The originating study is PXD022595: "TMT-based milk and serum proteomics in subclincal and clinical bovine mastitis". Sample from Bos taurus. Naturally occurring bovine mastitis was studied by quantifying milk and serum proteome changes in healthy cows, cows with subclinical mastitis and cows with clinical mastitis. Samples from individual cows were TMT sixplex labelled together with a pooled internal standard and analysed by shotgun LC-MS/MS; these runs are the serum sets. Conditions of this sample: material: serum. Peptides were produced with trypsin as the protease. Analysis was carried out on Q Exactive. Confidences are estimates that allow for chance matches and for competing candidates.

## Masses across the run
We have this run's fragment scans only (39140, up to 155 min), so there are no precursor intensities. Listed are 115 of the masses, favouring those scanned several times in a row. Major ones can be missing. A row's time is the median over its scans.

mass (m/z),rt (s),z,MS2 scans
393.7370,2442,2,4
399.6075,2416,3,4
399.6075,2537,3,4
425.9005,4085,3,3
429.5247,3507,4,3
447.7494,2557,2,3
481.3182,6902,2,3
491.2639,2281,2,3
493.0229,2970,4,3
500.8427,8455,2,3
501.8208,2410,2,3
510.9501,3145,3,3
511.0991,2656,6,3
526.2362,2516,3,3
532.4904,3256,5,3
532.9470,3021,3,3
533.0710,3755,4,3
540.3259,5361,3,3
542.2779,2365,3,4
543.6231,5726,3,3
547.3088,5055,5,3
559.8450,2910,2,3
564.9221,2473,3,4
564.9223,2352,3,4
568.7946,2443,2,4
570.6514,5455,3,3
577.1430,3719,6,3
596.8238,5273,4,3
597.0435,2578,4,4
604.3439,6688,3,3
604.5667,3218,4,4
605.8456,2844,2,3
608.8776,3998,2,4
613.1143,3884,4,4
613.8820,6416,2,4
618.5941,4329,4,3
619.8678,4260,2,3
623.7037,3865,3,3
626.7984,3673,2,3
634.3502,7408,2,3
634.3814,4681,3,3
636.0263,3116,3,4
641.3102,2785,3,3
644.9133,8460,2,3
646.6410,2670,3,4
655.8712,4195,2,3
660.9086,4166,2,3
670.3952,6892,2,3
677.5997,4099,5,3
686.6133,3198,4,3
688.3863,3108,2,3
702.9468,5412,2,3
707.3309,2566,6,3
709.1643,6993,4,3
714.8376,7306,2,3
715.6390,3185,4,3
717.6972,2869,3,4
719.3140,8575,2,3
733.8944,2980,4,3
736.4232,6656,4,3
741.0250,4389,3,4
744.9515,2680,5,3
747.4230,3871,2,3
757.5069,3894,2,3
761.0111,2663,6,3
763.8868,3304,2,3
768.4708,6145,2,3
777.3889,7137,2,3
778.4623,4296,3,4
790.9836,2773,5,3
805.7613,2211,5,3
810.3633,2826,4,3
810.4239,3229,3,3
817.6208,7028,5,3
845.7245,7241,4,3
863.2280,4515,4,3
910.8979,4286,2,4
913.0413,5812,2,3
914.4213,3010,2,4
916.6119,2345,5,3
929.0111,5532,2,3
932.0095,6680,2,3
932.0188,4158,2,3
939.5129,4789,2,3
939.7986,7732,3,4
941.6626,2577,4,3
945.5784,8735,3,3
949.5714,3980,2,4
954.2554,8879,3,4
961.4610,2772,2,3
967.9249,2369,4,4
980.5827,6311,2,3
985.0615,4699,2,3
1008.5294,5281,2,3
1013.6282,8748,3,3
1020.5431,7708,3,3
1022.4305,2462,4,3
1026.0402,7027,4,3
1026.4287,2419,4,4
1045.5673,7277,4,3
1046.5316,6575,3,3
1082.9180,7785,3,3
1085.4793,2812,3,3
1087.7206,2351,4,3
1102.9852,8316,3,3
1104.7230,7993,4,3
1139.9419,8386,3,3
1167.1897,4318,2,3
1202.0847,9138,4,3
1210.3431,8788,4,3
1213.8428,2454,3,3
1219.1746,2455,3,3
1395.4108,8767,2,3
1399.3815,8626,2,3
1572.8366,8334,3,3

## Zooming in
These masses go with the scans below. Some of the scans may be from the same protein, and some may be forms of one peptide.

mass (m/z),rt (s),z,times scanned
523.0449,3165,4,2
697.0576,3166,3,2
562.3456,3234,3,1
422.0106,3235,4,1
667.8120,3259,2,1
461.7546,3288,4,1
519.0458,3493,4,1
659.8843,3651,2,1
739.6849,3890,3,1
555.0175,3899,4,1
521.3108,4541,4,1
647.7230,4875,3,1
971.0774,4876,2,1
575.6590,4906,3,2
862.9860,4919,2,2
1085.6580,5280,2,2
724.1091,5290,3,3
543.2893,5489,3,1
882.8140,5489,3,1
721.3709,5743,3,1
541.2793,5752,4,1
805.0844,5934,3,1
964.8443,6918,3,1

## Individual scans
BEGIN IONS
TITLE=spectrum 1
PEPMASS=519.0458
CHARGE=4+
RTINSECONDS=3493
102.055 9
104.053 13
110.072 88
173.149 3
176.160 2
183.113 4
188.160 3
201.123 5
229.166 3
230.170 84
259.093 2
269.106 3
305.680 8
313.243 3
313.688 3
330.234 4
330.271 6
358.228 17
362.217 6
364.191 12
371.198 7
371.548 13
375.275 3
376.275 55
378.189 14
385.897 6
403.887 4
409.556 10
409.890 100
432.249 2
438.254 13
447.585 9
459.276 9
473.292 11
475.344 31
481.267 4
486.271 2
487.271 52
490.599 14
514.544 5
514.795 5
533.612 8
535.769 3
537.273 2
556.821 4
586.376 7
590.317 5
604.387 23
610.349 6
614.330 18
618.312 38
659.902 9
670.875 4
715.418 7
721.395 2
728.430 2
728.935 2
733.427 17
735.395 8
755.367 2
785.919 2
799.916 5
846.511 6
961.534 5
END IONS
Top candidate: [+229.1629]-QEMHK[+229.1629]DLEEVK[+229.1629]
Confidence in the match: firm
Source protein: Apolipoprotein A-I (APOA1, P15497)
Marked peaks: y1 (376.275), y2 (475.344), y3 (604.387), y4 (733.427), y5 (846.511), y6 (961.534), y7++ (659.902), y8++ (728.430), b1 (358.228), b2 (487.271), b3 (618.312), b4 (755.367), b4++ (378.189), b5++ (556.821), b5+++ (371.548), b6++ (614.330), b6+++ (409.890), b7++ (670.875), b7+++ (447.585), b8++ (735.395), b8+++ (490.599), b9++ (799.916), b9+++ (533.612), y3-H2O (586.376), y4-H2O (715.418), a1 (330.234), a2 (459.276), a3 (590.317), prec-H2O++++ (514.544), internal-EE (259.093), internal-MH (269.106), internal-K[+229.1629]D (473.292), internal-HK[+229.1629]D (610.349), immonium E (102.055), immonium M (104.053), immonium H (110.072), cleaved tag (230.170), prec-H2O++++ isotope (514.795), y8++ isotope (728.935)

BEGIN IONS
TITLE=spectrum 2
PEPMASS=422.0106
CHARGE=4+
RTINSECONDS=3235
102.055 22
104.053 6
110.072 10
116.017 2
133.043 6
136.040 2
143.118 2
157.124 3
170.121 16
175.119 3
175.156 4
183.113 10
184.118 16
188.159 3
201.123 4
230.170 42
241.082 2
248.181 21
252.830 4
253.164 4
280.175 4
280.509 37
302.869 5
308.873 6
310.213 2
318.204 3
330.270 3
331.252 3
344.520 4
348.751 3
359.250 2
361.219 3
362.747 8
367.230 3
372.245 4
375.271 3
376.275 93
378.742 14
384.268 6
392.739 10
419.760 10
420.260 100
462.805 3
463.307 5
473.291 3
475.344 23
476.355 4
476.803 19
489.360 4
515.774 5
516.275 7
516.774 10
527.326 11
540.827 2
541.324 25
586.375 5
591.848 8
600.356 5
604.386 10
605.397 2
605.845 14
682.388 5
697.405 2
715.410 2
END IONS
Against scan 1, this peptide measures about 388.14 Da lighter. Recurring here: that scan's y1, y2 and y3. Shifted by that mass, divided by the ion's charge: that scan's b4 to 367.230 (b1 here), b4++ to 184.118 (b1++ here), b5++ to 362.747 (b2++ here), b6++ to 420.260 (b3++ here), b6+++ to 280.509 (b3+++ here).
Top candidate: [+229.1629]-HK[+229.1629]DLEEVK[+229.1629]
Confidence in the match: firm
Source protein: Apolipoprotein A-I (APOA1, P15497)
Marked peaks: y1 (376.275), y2 (475.344), y3 (604.386), b1 (367.230), b1++ (184.118), b2++ (362.747), b3++ (420.260), b3+++ (280.509), b4++ (476.803), b4+++ (318.204), b5++ (541.324), b5+++ (361.219), b6++ (605.845), y1-NH3 (359.250), y3-H2O (586.375), internal-K[+229.1629]D (473.291), immonium E (102.055), immonium H (110.072), cleaved tag (230.170)

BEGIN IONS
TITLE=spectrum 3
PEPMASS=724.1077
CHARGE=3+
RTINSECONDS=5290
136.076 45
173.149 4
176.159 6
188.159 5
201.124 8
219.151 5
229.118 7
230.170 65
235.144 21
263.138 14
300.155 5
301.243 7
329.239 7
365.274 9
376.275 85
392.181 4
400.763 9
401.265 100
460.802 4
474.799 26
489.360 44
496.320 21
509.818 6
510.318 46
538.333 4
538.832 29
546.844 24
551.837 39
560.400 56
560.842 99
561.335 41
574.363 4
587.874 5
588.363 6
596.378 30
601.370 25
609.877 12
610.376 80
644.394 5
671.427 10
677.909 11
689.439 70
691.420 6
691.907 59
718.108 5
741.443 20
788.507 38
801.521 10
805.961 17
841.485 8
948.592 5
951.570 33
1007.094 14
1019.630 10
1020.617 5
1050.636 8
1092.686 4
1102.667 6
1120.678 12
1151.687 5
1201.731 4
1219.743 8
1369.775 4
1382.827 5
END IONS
Top candidate: [+229.1629]-VK[+229.1629]DFATVYVEAIK[+229.1629]
Confidence in the match: firm
Source protein: Apolipoprotein A-I (APOA1, P15497)
Marked peaks: y1 (376.275), y2 (489.360), y3 (560.400), y4 (689.439), y5 (788.507), y6 (951.570), y7 (1050.636), y8 (1151.687), b1 (329.239), b3 (801.521), b3++ (401.265), b4 (948.592), b4++ (474.799), b5 (1019.630), b5++ (510.318), b6 (1120.678), b6++ (560.842), b7 (1219.743), b7++ (610.376), b8++ (691.907), b9++ (741.443), b10++ (805.961), b11++ (841.485), y4-H2O (671.427), b6-H2O (1102.667), b6-H2O++ (551.837), b7-H2O (1201.731), b7-H2O++ (601.370), a1 (301.243), a6 (1092.686), prec-H2O+++ (718.108), internal-TV (201.124), internal-VE (229.118), internal-VY-CO (235.144), internal-VY (263.138), internal-VEA (300.155), internal-YVE (392.181), immonium Y (136.076), cleaved tag (230.170)

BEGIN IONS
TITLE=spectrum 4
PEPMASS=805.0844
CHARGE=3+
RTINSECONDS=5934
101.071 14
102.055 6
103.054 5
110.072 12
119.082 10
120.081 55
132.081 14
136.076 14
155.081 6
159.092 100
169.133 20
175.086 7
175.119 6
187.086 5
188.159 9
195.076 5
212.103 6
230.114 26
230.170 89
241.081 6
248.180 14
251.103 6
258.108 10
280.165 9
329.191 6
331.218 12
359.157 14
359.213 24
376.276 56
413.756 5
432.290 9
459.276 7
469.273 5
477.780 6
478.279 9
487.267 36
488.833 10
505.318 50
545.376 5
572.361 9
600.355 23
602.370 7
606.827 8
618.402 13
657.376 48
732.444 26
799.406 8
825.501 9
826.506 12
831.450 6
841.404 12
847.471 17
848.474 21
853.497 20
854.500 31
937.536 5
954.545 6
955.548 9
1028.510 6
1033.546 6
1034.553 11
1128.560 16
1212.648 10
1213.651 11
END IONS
Top candidate: [+229.1629]-EQLGPVTQEFWDNLEK[+229.1629] with a sodium ion in place of a proton (+21.982 Da); the site is not settled
Confidence in the match: good
Source protein: Apolipoprotein A-I (APOA1, P15497)
Marked peaks: y1 (376.276), y2 (505.318), y3 (618.402), y4 (732.444), y5 (847.471), y6 (1033.546), b1 (359.213), b2 (487.267), b3 (600.355), b4 (657.376), b6 (853.497), b7 (954.545), a1 (331.218), a2 (459.276), a3 (572.361), a6 (825.501), prec-NH3+++ (799.406), internal-GP (155.081), internal-TQ-H2O (212.103), internal-TQ (230.114), immonium Q (101.071), immonium E (102.055), immonium F (120.081), immonium W (159.092), cleaved tag (230.170)

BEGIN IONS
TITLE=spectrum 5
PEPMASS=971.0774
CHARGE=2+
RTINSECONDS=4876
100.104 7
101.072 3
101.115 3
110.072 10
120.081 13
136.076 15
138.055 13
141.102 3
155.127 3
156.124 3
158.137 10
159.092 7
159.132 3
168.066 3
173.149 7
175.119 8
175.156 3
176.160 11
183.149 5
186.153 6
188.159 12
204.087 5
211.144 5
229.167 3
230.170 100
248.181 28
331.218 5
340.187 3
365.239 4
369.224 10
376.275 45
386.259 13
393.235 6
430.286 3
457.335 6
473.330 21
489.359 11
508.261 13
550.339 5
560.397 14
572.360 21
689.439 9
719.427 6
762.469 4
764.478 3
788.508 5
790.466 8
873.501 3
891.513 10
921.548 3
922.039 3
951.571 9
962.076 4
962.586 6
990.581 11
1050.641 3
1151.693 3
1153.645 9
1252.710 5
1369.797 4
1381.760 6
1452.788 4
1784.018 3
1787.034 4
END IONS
Relative to scan 3, this peptide measures about 229.16 Da lighter. Shared peaks include that scan's y1, y2, y3, y4, y5, y6, y7 and y8. Shifted by that mass: that scan's b3 to 572.360, b4 to 719.427, b5 to 790.466, b6 to 891.513, b7 to 990.581.
Top candidate: VK[+229.1629]DFATVYVEAIK[+229.1629]
Confidence in the match: firm
Source protein: Apolipoprotein A-I (APOA1, P15497)
Marked peaks: y1 (376.275), y2 (489.359), y3 (560.397), y4 (689.439), y5 (788.508), y6 (951.571), y7 (1050.641), y8 (1151.693), y10 (1369.797), y12++ (921.548), b2 (457.335), b3 (572.360), b4 (719.427), b5 (790.466), b6 (891.513), b7 (990.581), b8 (1153.645), b9 (1252.710), b10 (1381.760), b11 (1452.788), b6-H2O (873.501), a5 (762.469), a7 (962.586), prec-H2O++ (962.076), immonium F (120.081), immonium Y (136.076), cleaved tag (230.170)

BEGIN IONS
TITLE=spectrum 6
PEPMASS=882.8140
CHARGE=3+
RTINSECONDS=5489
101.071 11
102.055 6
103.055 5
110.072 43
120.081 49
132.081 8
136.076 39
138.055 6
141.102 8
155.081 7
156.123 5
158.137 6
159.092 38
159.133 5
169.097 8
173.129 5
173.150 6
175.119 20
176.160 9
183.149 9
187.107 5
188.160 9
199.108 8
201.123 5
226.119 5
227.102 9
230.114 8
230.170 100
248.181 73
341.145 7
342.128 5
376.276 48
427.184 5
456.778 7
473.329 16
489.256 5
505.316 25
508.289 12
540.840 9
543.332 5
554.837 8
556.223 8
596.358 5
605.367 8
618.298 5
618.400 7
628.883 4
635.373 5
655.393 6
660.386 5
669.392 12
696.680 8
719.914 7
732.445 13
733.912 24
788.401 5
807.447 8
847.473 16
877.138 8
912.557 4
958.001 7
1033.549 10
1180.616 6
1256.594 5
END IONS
Against scan 4, the neutral mass is about 233.19 Da heavier. Recurring here: that scan's y1, y2, y3, y4, y5 and y6.
Top candidate: [+229.1629]-VREQLGPVTQEFWDNLEK[+229.1629]
Confidence in the match: firm
Source protein: Apolipoprotein A-I (APOA1, P15497)
Marked peaks: y1 (376.276), y2 (505.316), y3 (618.400), y4 (732.445), y5 (847.473), y6 (1033.549), y7 (1180.616), b6 (912.557), b6++ (456.778), b8++ (554.837), b9++ (605.367), b10++ (669.392), b11++ (733.912), b12++ (807.447), b14++ (958.001), b9-H2O++ (596.358), b10-H2O++ (660.386), prec-NH3+++ (877.138), immonium Q (101.071), immonium E (102.055), immonium F (120.081), immonium W (159.092), cleaved tag (230.170)

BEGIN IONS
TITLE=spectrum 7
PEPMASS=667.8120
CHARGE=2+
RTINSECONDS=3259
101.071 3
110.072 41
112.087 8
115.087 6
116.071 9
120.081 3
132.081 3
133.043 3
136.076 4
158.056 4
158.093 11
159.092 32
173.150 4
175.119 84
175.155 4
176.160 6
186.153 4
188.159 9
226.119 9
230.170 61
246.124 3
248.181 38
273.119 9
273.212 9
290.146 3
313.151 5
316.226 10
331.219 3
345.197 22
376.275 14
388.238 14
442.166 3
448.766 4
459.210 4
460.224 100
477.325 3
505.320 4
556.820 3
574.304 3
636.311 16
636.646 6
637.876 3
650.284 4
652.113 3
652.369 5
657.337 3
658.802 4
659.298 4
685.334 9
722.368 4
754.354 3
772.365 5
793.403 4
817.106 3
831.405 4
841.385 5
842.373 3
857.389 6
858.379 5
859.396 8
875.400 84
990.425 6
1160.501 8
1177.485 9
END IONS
Top candidate: [+229.1629]-DDPQSSWDR
Confidence in the match: firm
Source protein: Apolipoprotein A-I (APOA1, P15497)
Marked peaks: y1 (175.119), y2 (290.146), y5 (650.284), y7 (875.400), y8 (990.425), b1 (345.197), b2 (460.224), b4 (685.334), b5 (772.365), b6 (859.396), b8 (1160.501), y1-NH3 (158.093), y2-NH3 (273.119), y7-H2O (857.389), y7-NH3 (858.379), b5-H2O (754.354), b6-H2O (841.385), b6-NH3 (842.373), a4 (657.337), a6 (831.405), prec-H2O++ (658.802), prec-NH3++ (659.298), internal-PQ (226.119), internal-PQS (313.151), immonium Q (101.071), immonium R-NH3 (112.087), immonium W (159.092), cleaved tag (230.170)

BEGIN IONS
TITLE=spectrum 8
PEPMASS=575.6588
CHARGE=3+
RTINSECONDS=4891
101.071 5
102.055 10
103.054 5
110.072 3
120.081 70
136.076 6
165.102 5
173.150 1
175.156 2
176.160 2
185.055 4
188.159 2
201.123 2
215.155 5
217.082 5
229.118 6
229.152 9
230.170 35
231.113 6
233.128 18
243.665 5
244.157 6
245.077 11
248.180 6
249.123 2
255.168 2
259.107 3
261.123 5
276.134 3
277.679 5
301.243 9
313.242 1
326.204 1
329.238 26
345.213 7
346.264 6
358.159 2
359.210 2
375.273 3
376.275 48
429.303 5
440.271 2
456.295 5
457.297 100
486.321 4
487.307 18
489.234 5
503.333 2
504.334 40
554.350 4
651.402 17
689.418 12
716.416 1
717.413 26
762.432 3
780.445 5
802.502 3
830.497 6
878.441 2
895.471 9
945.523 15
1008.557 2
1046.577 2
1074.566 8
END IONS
Top candidate: [+229.1629]-VQPYLDEFQK[+229.1629]
Confidence in the match: firm
Source protein: Apolipoprotein A-I (APOA1, P15497)
Marked peaks: y1 (376.275), y2 (504.334), y3 (651.402), y3++ (326.204), y4 (780.445), y5 (895.471), y6 (1008.557), b1 (329.238), b2 (457.297), b3 (554.350), b4 (717.413), b5 (830.497), b6 (945.523), b7 (1074.566), y2-H2O (486.321), y2-NH3 (487.307), y2-NH3++ (244.157), y4-H2O (762.432), y5-NH3 (878.441), b2-NH3 (440.271), a1 (301.243), a2 (429.303), a4 (689.418), a5 (802.502), a7 (1046.577), internal-LD-CO (201.123), internal-DE-CO (217.082), internal-LD (229.118), internal-PY-CO (233.128), internal-DE (245.077), internal-PY (261.123), internal-FQ (276.134), internal-LDE (358.159), internal-PYLD (489.234), immonium Q (101.071), immonium E (102.055), immonium F (120.081), immonium Y (136.076), cleaved tag (230.170)

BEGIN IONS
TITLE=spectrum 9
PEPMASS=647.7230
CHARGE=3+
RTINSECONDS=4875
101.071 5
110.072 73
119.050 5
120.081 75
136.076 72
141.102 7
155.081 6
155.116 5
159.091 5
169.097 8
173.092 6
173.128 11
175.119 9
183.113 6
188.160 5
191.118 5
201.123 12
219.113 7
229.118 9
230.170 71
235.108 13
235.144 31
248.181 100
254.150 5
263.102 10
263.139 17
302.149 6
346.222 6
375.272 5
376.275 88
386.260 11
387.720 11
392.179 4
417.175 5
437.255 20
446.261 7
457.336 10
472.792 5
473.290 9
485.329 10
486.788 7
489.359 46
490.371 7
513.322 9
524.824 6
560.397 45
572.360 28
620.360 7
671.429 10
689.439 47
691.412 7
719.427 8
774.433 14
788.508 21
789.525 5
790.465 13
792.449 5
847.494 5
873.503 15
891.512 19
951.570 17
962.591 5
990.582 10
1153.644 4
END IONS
Same neutral mass as scan 5, at another charge and at about the same time. Shared peaks include that scan's b7, b8, y1, y2, y3, y4, y5 and y6.
Top candidate: VK[+229.1629]DFATVYVEAIK[+229.1629]
Confidence in the match: firm
Source protein: Apolipoprotein A-I (APOA1, P15497)
Marked peaks: y1 (376.275), y2 (489.359), y3 (560.397), y4 (689.439), y5 (788.508), y6 (951.570), b2 (457.336), b3 (572.360), b4 (719.427), b5 (790.465), b6 (891.512), b6++ (446.261), b7 (990.582), b8 (1153.644), y4-H2O (671.429), b6-H2O (873.503), b6-H2O++ (437.255), b7-H2O++ (486.788), b12-H2O++ (774.433), a7 (962.591), internal-AT-H2O (155.081), internal-AT (173.092), internal-TV-CO (173.128), internal-TV-H2O (183.113), internal-FA-CO (191.118), internal-TV (201.123), internal-FA (219.113), internal-VE (229.118), internal-DF-CO (235.108), internal-VY-CO (235.144), internal-DF (263.102), internal-VY (263.139), internal-YVE (392.179), internal-K[+229.1629]D (473.290), internal-K[+229.1629]DF (620.360), immonium F (120.081), immonium Y (136.076), cleaved tag (230.170)

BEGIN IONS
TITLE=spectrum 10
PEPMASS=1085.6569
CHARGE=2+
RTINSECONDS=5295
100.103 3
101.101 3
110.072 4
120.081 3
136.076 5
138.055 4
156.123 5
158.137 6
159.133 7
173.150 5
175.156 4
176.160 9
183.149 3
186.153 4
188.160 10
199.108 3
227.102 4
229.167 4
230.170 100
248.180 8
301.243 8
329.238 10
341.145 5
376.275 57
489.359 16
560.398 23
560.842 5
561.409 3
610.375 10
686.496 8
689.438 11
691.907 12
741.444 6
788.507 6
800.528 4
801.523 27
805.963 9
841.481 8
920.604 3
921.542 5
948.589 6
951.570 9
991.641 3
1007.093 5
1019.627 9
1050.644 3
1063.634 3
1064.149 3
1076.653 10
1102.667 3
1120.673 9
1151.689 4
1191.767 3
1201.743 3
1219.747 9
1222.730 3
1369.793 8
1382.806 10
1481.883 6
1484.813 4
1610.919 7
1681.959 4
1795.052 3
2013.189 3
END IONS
The same neutral mass as scan 3, at another charge and at about the same time. Shared peaks include that scan's y1, y2, y3, y4, y5, y6, y7 and y8.
Top candidate: [+229.1629]-VK[+229.1629]DFATVYVEAIK[+229.1629]
Confidence in the match: firm
Source protein: Apolipoprotein A-I (APOA1, P15497)
Marked peaks: y1 (376.275), y2 (489.359), y3 (560.398), y4 (689.438), y5 (788.507), y6 (951.570), y7 (1050.644), y8 (1151.689), y9 (1222.730), y10 (1369.793), y11 (1484.813), y12++ (921.542), b1 (329.238), b2 (686.496), b3 (801.523), b4 (948.589), b5 (1019.627), b6 (1120.673), b6++ (560.842), b7 (1219.747), b7++ (610.375), b8 (1382.806), b8++ (691.907), b9 (1481.883), b9++ (741.444), b10 (1610.919), b10++ (805.963), b11 (1681.959), b11++ (841.481), b12 (1795.052), b6-H2O (1102.667), b7-H2O (1201.743), a1 (301.243), prec-H2O++ (1076.653), immonium F (120.081), immonium Y (136.076), cleaved tag (230.170)

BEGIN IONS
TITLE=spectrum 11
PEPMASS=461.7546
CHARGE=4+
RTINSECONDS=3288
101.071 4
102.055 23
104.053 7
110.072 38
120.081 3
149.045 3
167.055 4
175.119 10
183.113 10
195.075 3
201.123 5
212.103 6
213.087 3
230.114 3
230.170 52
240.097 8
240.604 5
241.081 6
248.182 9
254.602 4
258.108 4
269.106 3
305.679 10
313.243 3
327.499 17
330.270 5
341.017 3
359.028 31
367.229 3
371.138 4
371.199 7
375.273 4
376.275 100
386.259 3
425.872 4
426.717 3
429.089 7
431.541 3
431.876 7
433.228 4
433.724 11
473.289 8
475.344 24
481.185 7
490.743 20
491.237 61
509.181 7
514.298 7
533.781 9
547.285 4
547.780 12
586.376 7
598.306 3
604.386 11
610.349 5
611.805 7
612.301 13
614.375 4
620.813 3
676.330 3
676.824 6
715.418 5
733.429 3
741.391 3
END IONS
Against scan 1, this peptide measures about 229.16 Da lighter. The peaks in common include scan 1's y1, y2, y3 and y4. Moved by the same mass, divided by the ion's charge: that scan's b2 to 258.108, b7+++ to 371.199, b8++ to 620.813.
Top candidate: QEMHK[+229.1629]DLEEVK[+229.1629]
Confidence in the match: firm
Source protein: Apolipoprotein A-I (APOA1, P15497)
Marked peaks: y1 (376.275), y2 (475.344), y3 (604.386), y4 (733.429), b2 (258.108), b7+++ (371.199), b8++ (620.813), y3-H2O (586.376), y4-H2O (715.418), b2-H2O (240.097), b2-NH3 (241.081), b3-H2O (371.138), b4-NH3 (509.181), b4-H2O++ (254.602), b5-H2O++ (433.228), b5-NH3++ (433.724), b6-H2O++ (490.743), b6-NH3++ (491.237), b7-H2O++ (547.285), b7-NH3++ (547.780), b8-H2O++ (611.805), b8-NH3++ (612.301), b9-H2O++ (676.330), b9-NH3++ (676.824), a1 (101.071), a2 (230.114), internal-MH (269.106), internal-K[+229.1629]D (473.289), internal-HK[+229.1629]D (610.349), internal-MHK[+229.1629]D (741.391), immonium E (102.055), immonium M (104.053), immonium H (110.072), cleaved tag (230.170)

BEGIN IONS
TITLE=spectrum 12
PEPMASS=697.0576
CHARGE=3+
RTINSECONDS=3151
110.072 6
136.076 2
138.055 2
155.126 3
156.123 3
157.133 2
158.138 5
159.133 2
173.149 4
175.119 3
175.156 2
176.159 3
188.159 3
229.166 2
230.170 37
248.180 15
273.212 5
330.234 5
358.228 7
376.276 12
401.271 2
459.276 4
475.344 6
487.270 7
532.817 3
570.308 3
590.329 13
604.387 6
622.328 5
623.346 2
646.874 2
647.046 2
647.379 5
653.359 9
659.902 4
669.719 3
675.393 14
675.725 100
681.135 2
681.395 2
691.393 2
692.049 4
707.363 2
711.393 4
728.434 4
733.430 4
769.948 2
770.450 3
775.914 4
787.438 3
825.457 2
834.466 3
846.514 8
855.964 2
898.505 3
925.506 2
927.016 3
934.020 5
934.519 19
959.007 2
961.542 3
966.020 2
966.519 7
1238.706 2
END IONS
Relative to scan 1, the neutral mass is about 16.00 Da heavier. The peaks in common include scan 1's y1, y2, y3, y4, y5, y6, y7++ and y8++. Moved by the same mass, divided by the ion's charge: scan 1's b6++ to 622.328.
Top candidate: [+229.1629]-QEM[+15.9949]HK[+229.1629]DLEEVK[+229.1629]
Confidence in the match: firm
Source protein: Apolipoprotein A-I (APOA1, P15497)
Marked peaks: y1 (376.276), y2 (475.344), y3 (604.387), y4 (733.430), y5 (846.514), y6 (961.542), y7++ (659.902), y8++ (728.434), b1 (358.228), b2 (487.270), b6++ (622.328), b3-CH4SO (570.308), b4-CH4SO (707.363), a1 (330.234), a2 (459.276), prec-CH4SO+++ (675.725), immonium H (110.072), cleaved tag (230.170)

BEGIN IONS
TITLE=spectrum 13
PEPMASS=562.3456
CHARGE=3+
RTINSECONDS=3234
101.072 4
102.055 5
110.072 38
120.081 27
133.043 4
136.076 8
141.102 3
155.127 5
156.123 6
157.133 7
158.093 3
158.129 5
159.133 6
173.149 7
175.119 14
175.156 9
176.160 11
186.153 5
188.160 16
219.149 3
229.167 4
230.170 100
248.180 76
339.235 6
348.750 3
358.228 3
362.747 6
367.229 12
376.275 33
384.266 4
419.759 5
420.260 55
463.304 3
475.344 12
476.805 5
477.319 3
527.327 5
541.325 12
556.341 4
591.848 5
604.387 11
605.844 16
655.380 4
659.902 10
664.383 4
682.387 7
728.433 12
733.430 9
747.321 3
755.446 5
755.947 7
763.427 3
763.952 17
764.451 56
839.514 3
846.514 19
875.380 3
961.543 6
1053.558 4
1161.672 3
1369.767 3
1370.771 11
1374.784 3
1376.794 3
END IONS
Same neutral mass as scan 2, in a different charge state and at about the same time. The peaks in common include scan 2's b2++, b3++, b4++, b5++, b6++, y1, y2 and y3.
Top candidate: [+229.1629]-HK[+229.1629]DLEEVK[+229.1629]
Confidence in the match: firm
Source protein: Apolipoprotein A-I (APOA1, P15497)
Marked peaks: y1 (376.275), y2 (475.344), y3 (604.387), y4 (733.430), y5 (846.514), y6 (961.543), y7++ (659.902), b1 (367.229), b2++ (362.747), b3 (839.514), b3++ (420.260), b4++ (476.805), b5++ (541.325), b6++ (605.844), b7++ (655.380), a1 (339.235), prec-H2O+++ (556.341), immonium E (102.055), immonium H (110.072), cleaved tag (230.170)

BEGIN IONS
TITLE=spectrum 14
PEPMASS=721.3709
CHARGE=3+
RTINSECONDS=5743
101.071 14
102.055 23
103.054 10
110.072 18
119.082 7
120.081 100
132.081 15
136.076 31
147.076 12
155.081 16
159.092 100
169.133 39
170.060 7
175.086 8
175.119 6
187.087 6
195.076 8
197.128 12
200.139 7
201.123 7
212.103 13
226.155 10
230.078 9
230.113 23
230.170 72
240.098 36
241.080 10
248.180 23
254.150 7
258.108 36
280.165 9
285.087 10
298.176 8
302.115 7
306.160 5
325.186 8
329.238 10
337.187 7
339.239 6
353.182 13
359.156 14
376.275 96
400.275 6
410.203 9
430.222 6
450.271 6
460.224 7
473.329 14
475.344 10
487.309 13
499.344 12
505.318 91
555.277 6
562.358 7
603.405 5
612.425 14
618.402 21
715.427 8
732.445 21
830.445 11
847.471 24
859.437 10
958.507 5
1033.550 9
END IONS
Compared with scan 4, this peptide measures about 251.14 Da lighter. Recurring here: that scan's y1, y2, y3, y4, y5 and y6.
Top candidate: EQLGPVTQEFWDNLEK[+229.1629]
Confidence in the match: good
Source protein: Apolipoprotein A-I (APOA1, P15497)
Marked peaks: y1 (376.275), y2 (505.318), y3 (618.402), y4 (732.445), y5 (847.471), y6 (1033.550), b2 (258.108), y2-H2O (487.309), y5-NH3 (830.445), y12-NH3++ (859.437), b2-H2O (240.098), b2-NH3 (241.080), b3-H2O (353.182), b4-H2O (410.203), a1 (102.055), a2 (230.113), internal-GP (155.081), internal-PV-CO (169.133), internal-PV (197.128), internal-VT (201.123), internal-DN (230.078), internal-GPV (254.150), internal-PVT-H2O (280.165), internal-PVT (298.176), internal-WD (302.115), internal-TQE (359.156), internal-PVTQE (555.277), immonium Q (101.071), immonium F (120.081), immonium W (159.092), cleaved tag (230.170)

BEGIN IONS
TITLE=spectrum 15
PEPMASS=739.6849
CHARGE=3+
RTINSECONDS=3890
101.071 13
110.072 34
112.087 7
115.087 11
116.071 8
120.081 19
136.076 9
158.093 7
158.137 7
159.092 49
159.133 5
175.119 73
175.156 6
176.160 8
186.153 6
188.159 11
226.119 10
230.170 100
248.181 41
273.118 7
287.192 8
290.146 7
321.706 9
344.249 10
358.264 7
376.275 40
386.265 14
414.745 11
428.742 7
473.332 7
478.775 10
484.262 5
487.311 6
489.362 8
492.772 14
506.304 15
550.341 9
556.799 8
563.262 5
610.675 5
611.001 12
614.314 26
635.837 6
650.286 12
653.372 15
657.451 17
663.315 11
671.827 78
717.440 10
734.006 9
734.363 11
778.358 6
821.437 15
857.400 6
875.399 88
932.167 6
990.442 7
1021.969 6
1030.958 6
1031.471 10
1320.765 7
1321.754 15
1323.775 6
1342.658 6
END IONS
Compared with scan 7, this peptide measures about 882.42 Da heavier. Shared peaks include scan 7's y1, y2, y5 and y7. Moved by the same mass: scan 7's b2 to 1342.658 (b8 here).
Top candidate: [+229.1629]-RHFWQQDDPQSSWDR
Confidence in the match: firm
Source protein: Apolipoprotein A-I (APOA1, P15497)
Marked peaks: y1 (175.119), y2 (290.146), y4 (563.262), y5 (650.286), y7 (875.399), b4++ (428.742), b5++ (492.772), b6++ (556.799), b7++ (614.314), b8 (1342.658), b8++ (671.827), b14++ (1021.969), y1-NH3 (158.093), y2-NH3 (273.118), b2-NH3 (506.304), b3-NH3 (653.372), b5-NH3++ (484.262), b8-NH3++ (663.315), prec-NH3+++ (734.006), internal-PQ (226.119), immonium Q (101.071), immonium H (110.072), immonium R-NH3 (112.087), immonium F (120.081), immonium W (159.092), cleaved tag (230.170)

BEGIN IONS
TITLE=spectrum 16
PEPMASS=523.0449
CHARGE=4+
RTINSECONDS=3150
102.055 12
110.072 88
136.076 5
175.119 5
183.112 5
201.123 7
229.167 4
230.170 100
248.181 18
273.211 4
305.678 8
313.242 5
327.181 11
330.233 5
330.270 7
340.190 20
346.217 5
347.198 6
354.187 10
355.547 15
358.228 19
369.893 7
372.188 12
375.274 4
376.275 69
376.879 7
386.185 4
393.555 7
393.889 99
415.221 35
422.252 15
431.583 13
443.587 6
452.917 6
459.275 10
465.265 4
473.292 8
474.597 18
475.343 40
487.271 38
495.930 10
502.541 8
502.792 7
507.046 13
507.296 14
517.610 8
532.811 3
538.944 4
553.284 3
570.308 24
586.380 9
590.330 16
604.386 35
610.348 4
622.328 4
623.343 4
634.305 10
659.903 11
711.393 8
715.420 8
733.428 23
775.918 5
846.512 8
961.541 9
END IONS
The same neutral mass as scan 12, in a different charge state and at about the same time. Shared peaks include scan 12's b6++, y1, y2, y3, y4, y5, y6 and y7++.
Top candidate: [+229.1629]-QEM[+15.9949]HK[+229.1629]DLEEVK[+229.1629]
Confidence in the match: firm
Source protein: Apolipoprotein A-I (APOA1, P15497)
Marked peaks: y1 (376.275), y2 (475.343), y3 (604.386), y4 (733.428), y5 (846.512), y6 (961.541), y7++ (659.903), b1 (358.228), b2 (487.271), b3 (634.305), b4++ (386.185), b5+++ (376.879), b6++ (622.328), b6+++ (415.221), b7+++ (452.917), b8+++ (495.930), b9+++ (538.944), y3-H2O (586.380), y4-H2O (715.420), b3-CH4SO (570.308), a1 (330.233), a2 (459.275), prec-CH4SO++++ (507.046), internal-K[+229.1629]D (473.292), internal-HK[+229.1629]D (610.348), immonium E (102.055), immonium H (110.072), cleaved tag (230.170), prec-CH4SO++++ isotope (507.296)

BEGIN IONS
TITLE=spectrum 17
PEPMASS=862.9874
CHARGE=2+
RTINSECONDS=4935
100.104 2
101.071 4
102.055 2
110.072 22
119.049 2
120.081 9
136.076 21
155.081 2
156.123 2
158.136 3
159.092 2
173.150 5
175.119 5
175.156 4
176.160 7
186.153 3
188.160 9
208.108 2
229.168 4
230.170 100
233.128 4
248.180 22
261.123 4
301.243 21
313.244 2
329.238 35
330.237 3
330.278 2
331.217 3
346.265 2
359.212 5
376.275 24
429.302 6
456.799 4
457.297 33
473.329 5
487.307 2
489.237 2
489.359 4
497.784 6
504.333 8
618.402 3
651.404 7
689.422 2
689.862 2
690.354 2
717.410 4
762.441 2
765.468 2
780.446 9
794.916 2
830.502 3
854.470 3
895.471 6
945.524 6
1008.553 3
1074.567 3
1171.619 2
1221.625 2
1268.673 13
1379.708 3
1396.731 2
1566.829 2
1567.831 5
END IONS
Same neutral mass as scan 8, in a different charge state. Shared peaks include scan 8's b6, b7, y1, y2, y3, y4, y5 and y6.
Top candidate: [+229.1629]-VQPYLDEFQK[+229.1629]
Confidence in the match: firm
Source protein: Apolipoprotein A-I (APOA1, P15497)
Marked peaks: y1 (376.275), y2 (504.333), y3 (651.404), y4 (780.446), y5 (895.471), y6 (1008.553), y7 (1171.619), y8 (1268.673), y9 (1396.731), b1 (329.238), b2 (457.297), b4 (717.410), b5 (830.502), b6 (945.524), b7 (1074.567), b8 (1221.625), y2-NH3 (487.307), y4-H2O (762.441), y9-NH3 (1379.708), y9-H2O++ (689.862), y9-NH3++ (690.354), a1 (301.243), a2 (429.302), a4 (689.422), prec-NH3++ (854.470), internal-PY-CO (233.128), internal-PY (261.123), internal-PYLD (489.237), immonium Q (101.071), immonium E (102.055), immonium F (120.081), immonium Y (136.076), cleaved tag (230.170)

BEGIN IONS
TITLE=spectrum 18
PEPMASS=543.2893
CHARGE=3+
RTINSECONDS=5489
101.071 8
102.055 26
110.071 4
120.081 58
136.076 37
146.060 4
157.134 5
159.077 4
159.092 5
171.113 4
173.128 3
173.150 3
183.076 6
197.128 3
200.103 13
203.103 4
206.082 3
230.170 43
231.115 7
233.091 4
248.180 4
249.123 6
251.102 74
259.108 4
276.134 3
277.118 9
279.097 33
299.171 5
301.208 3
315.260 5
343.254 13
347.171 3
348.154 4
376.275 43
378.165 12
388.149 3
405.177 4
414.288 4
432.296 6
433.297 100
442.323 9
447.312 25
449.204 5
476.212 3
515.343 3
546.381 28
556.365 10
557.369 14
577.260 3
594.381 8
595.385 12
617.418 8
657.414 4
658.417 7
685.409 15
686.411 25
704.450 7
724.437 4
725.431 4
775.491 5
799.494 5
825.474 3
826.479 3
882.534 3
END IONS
Top candidate: DYVAQFEASALGK[+229.1629]
Confidence in the match: firm
Source protein: Apolipoprotein A-I (APOA1, P15497)
Marked peaks: y1 (376.275), y2 (433.297), y3 (546.381), y4 (617.418), y5 (704.450), y6 (775.491), b2 (279.097), b3 (378.165), b4 (449.204), b5 (577.260), a2 (251.102), internal-AS (159.077), internal-VA (171.113), internal-AQ (200.103), internal-FE-CO (249.123), internal-FE-H2O (259.108), internal-QF (276.134), internal-FE (277.118), internal-VAQ (299.171), internal-AQF (347.171), internal-FEA (348.154), internal-QFE (405.177), internal-AQFE (476.212), immonium Q (101.071), immonium E (102.055), immonium F (120.081), immonium Y (136.076), cleaved tag (230.170)

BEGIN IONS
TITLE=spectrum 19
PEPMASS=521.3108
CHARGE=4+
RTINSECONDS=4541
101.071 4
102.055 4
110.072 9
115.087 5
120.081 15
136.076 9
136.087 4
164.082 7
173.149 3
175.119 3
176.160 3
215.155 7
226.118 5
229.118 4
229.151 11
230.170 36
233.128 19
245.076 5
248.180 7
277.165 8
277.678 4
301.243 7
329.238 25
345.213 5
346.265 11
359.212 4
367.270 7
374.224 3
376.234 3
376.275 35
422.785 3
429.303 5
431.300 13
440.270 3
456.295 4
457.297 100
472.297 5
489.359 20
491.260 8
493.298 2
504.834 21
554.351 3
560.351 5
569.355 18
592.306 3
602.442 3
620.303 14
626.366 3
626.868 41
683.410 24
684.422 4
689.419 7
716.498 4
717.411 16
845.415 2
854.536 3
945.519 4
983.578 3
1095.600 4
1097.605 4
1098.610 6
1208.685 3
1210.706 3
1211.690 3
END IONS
Against scan 17, this peptide measures about 357.25 Da heavier. Shared peaks include that scan's b1, b2, b4, b6 and y1.
Top candidate: [+229.1629]-VQPYLDEFQK[+229.1629]K[+229.1629]
Confidence in the match: firm
Source protein: Apolipoprotein A-I (APOA1, P15497)
Marked peaks: y1 (376.275), y2++ (367.270), y3++ (431.300), y4++ (504.834), y5++ (569.355), y6++ (626.868), y7++ (683.410), b1 (329.238), b2 (457.297), b3 (554.351), b4 (717.411), b6 (945.519), y3-NH3++ (422.785), y5-H2O++ (560.351), b2-NH3 (440.270), a1 (301.243), a2 (429.303), a4 (689.419), internal-QP (226.118), internal-LD (229.118), internal-DE (245.076), immonium Q (101.071), immonium E (102.055), immonium F (120.081), immonium Y (136.076), cleaved tag (230.170)

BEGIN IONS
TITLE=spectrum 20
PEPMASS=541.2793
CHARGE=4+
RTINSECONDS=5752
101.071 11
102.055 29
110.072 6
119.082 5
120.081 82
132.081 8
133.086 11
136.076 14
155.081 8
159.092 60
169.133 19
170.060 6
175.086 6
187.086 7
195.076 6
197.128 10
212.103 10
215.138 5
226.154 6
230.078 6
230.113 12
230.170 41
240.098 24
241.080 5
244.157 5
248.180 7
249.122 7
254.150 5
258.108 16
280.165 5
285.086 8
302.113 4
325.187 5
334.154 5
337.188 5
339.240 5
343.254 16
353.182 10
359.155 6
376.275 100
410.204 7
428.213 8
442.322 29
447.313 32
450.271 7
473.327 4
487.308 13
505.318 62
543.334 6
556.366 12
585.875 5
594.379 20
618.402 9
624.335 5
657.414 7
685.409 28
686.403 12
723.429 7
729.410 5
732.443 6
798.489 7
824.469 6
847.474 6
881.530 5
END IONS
Same neutral mass as scan 14, at another charge and at about the same time. Recurring here: that scan's b2, y1, y2, y3, y4 and y5.
Top candidate: EQLGPVTQEFWDNLEK[+229.1629]
Confidence in the match: firm
Source protein: Apolipoprotein A-I (APOA1, P15497)
Marked peaks: y1 (376.275), y2 (505.318), y3 (618.402), y4 (732.443), y5 (847.474), b2 (258.108), b4 (428.213), b6 (624.335), y2-H2O (487.308), y2-H2O++ (244.157), b2-H2O (240.098), b2-NH3 (241.080), b3-H2O (353.182), b4-H2O (410.204), a1 (102.055), a2 (230.113), internal-GP (155.081), internal-PV-CO (169.133), internal-PV (197.128), internal-DN (230.078), internal-GPV (254.150), internal-WD (302.113), internal-FW (334.154), internal-TQE (359.155), immonium Q (101.071), immonium F (120.081), immonium W (159.092), cleaved tag (230.170)

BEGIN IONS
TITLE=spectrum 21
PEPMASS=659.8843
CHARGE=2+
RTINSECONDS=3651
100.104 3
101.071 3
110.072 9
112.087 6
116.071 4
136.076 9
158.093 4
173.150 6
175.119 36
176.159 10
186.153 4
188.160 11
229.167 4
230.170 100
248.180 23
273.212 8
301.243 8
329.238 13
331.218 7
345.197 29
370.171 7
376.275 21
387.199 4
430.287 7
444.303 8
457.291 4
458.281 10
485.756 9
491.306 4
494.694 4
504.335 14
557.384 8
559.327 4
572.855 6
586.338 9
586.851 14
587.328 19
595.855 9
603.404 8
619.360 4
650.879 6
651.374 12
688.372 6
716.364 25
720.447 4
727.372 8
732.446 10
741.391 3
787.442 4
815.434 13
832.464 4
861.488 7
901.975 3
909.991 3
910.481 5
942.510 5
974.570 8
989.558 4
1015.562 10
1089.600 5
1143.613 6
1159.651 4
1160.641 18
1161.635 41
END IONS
Top candidate: [+229.1629]-DLEEVK[+229.1629]Q
Confidence in the match: firm
Source protein: Apolipoprotein A-I (APOA1, P15497)
Marked peaks: y2 (504.335), y3 (603.404), y4 (732.446), y5 (861.488), y6 (974.570), b1 (345.197), b2 (458.281), b3 (587.328), b4 (716.364), b5 (815.434), b6++ (586.851), a2 (430.287), a3 (559.327), a4 (688.372), a5 (787.442), prec-H2O++ (650.879), prec-NH3++ (651.374), immonium Q (101.071), cleaved tag (230.170)

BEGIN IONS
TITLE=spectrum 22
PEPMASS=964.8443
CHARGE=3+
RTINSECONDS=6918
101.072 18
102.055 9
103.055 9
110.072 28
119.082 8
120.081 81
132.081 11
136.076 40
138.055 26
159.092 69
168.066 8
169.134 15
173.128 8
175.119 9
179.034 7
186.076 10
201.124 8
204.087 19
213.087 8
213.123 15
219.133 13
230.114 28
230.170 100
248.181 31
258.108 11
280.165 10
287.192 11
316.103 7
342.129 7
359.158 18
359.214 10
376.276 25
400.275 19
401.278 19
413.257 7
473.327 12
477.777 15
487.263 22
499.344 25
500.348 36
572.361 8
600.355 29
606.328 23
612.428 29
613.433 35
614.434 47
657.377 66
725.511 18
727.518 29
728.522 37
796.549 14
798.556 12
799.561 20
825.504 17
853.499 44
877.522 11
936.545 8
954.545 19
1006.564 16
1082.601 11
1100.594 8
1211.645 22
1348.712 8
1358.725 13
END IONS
Compared with scan 4, the neutral mass is about 479.28 Da heavier. The peaks in common include scan 4's b1, b3, b4, b6 and b7.
Top candidate: [+229.1629]-EQLGPVTQEFWDNLEK[+229.1629]ETASL
Confidence in the match: firm
Source protein: Apolipoprotein A-I (APOA1, P15497)
Marked peaks: y2 (219.133), y6 (877.522), y7 (1006.564), y10 (1348.712), b1 (359.214), b3 (600.355), b4 (657.377), b6 (853.499), b7 (954.545), b8 (1082.601), b9 (1211.645), b10 (1358.725), y2-H2O (201.124), b7-H2O (936.545), a3 (572.361), a6 (825.504), internal-TQE (359.158), immonium Q (101.072), immonium E (102.055), immonium F (120.081), immonium W (159.092), cleaved tag (230.170)

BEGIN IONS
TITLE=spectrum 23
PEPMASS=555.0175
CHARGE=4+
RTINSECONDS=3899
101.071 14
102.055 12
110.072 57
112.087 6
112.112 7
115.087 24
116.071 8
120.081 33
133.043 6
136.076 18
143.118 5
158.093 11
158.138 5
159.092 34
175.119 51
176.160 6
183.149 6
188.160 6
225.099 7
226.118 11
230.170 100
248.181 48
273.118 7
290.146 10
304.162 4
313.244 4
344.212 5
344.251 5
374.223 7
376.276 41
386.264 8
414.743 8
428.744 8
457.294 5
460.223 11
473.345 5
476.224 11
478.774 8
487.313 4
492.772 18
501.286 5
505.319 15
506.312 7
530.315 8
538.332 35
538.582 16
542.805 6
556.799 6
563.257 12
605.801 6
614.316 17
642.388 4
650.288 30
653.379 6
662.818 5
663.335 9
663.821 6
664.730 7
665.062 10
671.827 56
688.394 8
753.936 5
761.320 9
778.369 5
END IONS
Same neutral mass as scan 15, in a different charge state and at about the same time. Shared peaks include scan 15's b5++, b6++, b7++, b8++, y1, y2, y4 and y5.
Top candidate: [+229.1629]-RHFWQQDDPQSSWDR
Confidence in the match: firm
Source protein: Apolipoprotein A-I (APOA1, P15497)
Marked peaks: y1 (175.119), y2 (290.146), y3 (476.224), y4 (563.257), y5 (650.288), b4++ (428.744), b5++ (492.772), b6++ (556.799), b7++ (614.316), b8++ (671.827), y1-NH3 (158.093), y2-NH3 (273.118), y6-NH3 (761.320), b2-H2O (505.319), b7-NH3++ (605.801), b8-H2O++ (662.818), internal-PQ (226.118), immonium Q (101.071), immonium H (110.072), immonium R-NH3 (112.087), immonium F (120.081), immonium W (159.092), cleaved tag (230.170)

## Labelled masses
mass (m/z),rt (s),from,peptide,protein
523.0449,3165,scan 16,[+229.1629]-QEM[+15.9949]HK[+229.1629]DLEEVK[+229.1629],APOA1
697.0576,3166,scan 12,[+229.1629]-QEM[+15.9949]HK[+229.1629]DLEEVK[+229.1629],APOA1
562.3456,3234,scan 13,[+229.1629]-HK[+229.1629]DLEEVK[+229.1629],APOA1
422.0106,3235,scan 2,[+229.1629]-HK[+229.1629]DLEEVK[+229.1629],APOA1
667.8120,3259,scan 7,[+229.1629]-DDPQSSWDR,APOA1
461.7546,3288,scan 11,QEMHK[+229.1629]DLEEVK[+229.1629],APOA1
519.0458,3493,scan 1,[+229.1629]-QEMHK[+229.1629]DLEEVK[+229.1629],APOA1
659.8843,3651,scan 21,[+229.1629]-DLEEVK[+229.1629]Q,APOA1
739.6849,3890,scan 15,[+229.1629]-RHFWQQDDPQSSWDR,APOA1
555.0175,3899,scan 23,[+229.1629]-RHFWQQDDPQSSWDR,APOA1
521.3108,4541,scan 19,[+229.1629]-VQPYLDEFQK[+229.1629]K[+229.1629],APOA1
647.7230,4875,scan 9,VK[+229.1629]DFATVYVEAIK[+229.1629],APOA1
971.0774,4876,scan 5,VK[+229.1629]DFATVYVEAIK[+229.1629],APOA1
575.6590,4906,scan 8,[+229.1629]-VQPYLDEFQK[+229.1629],APOA1
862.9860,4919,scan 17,[+229.1629]-VQPYLDEFQK[+229.1629],APOA1
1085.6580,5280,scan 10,[+229.1629]-VK[+229.1629]DFATVYVEAIK[+229.1629],APOA1
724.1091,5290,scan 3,[+229.1629]-VK[+229.1629]DFATVYVEAIK[+229.1629],APOA1
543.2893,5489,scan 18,DYVAQFEASALGK[+229.1629],APOA1
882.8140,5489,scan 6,[+229.1629]-VREQLGPVTQEFWDNLEK[+229.1629],APOA1
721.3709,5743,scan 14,EQLGPVTQEFWDNLEK[+229.1629],APOA1
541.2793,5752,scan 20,EQLGPVTQEFWDNLEK[+229.1629],APOA1
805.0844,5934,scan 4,"[+229.1629]-EQLGPVTQEFWDNLEK[+229.1629] plus a sodium ion in place of a proton (+21.982 Da), site not determined",APOA1
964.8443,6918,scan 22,[+229.1629]-EQLGPVTQEFWDNLEK[+229.1629]ETASL,APOA1

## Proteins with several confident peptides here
- Scans 1, 2, 3, 4, 5, 6, 7, 8, 9, 10, 11, 12, 13, 14, 15, 16, 17, 18, 19, 20, 21, 22 and 23: 12 peptides of Apolipoprotein A-I (APOA1, P15497). These scans cover residues 19-46, 51-63, 83-105, 107-118 and 120-130 of its 265 residues.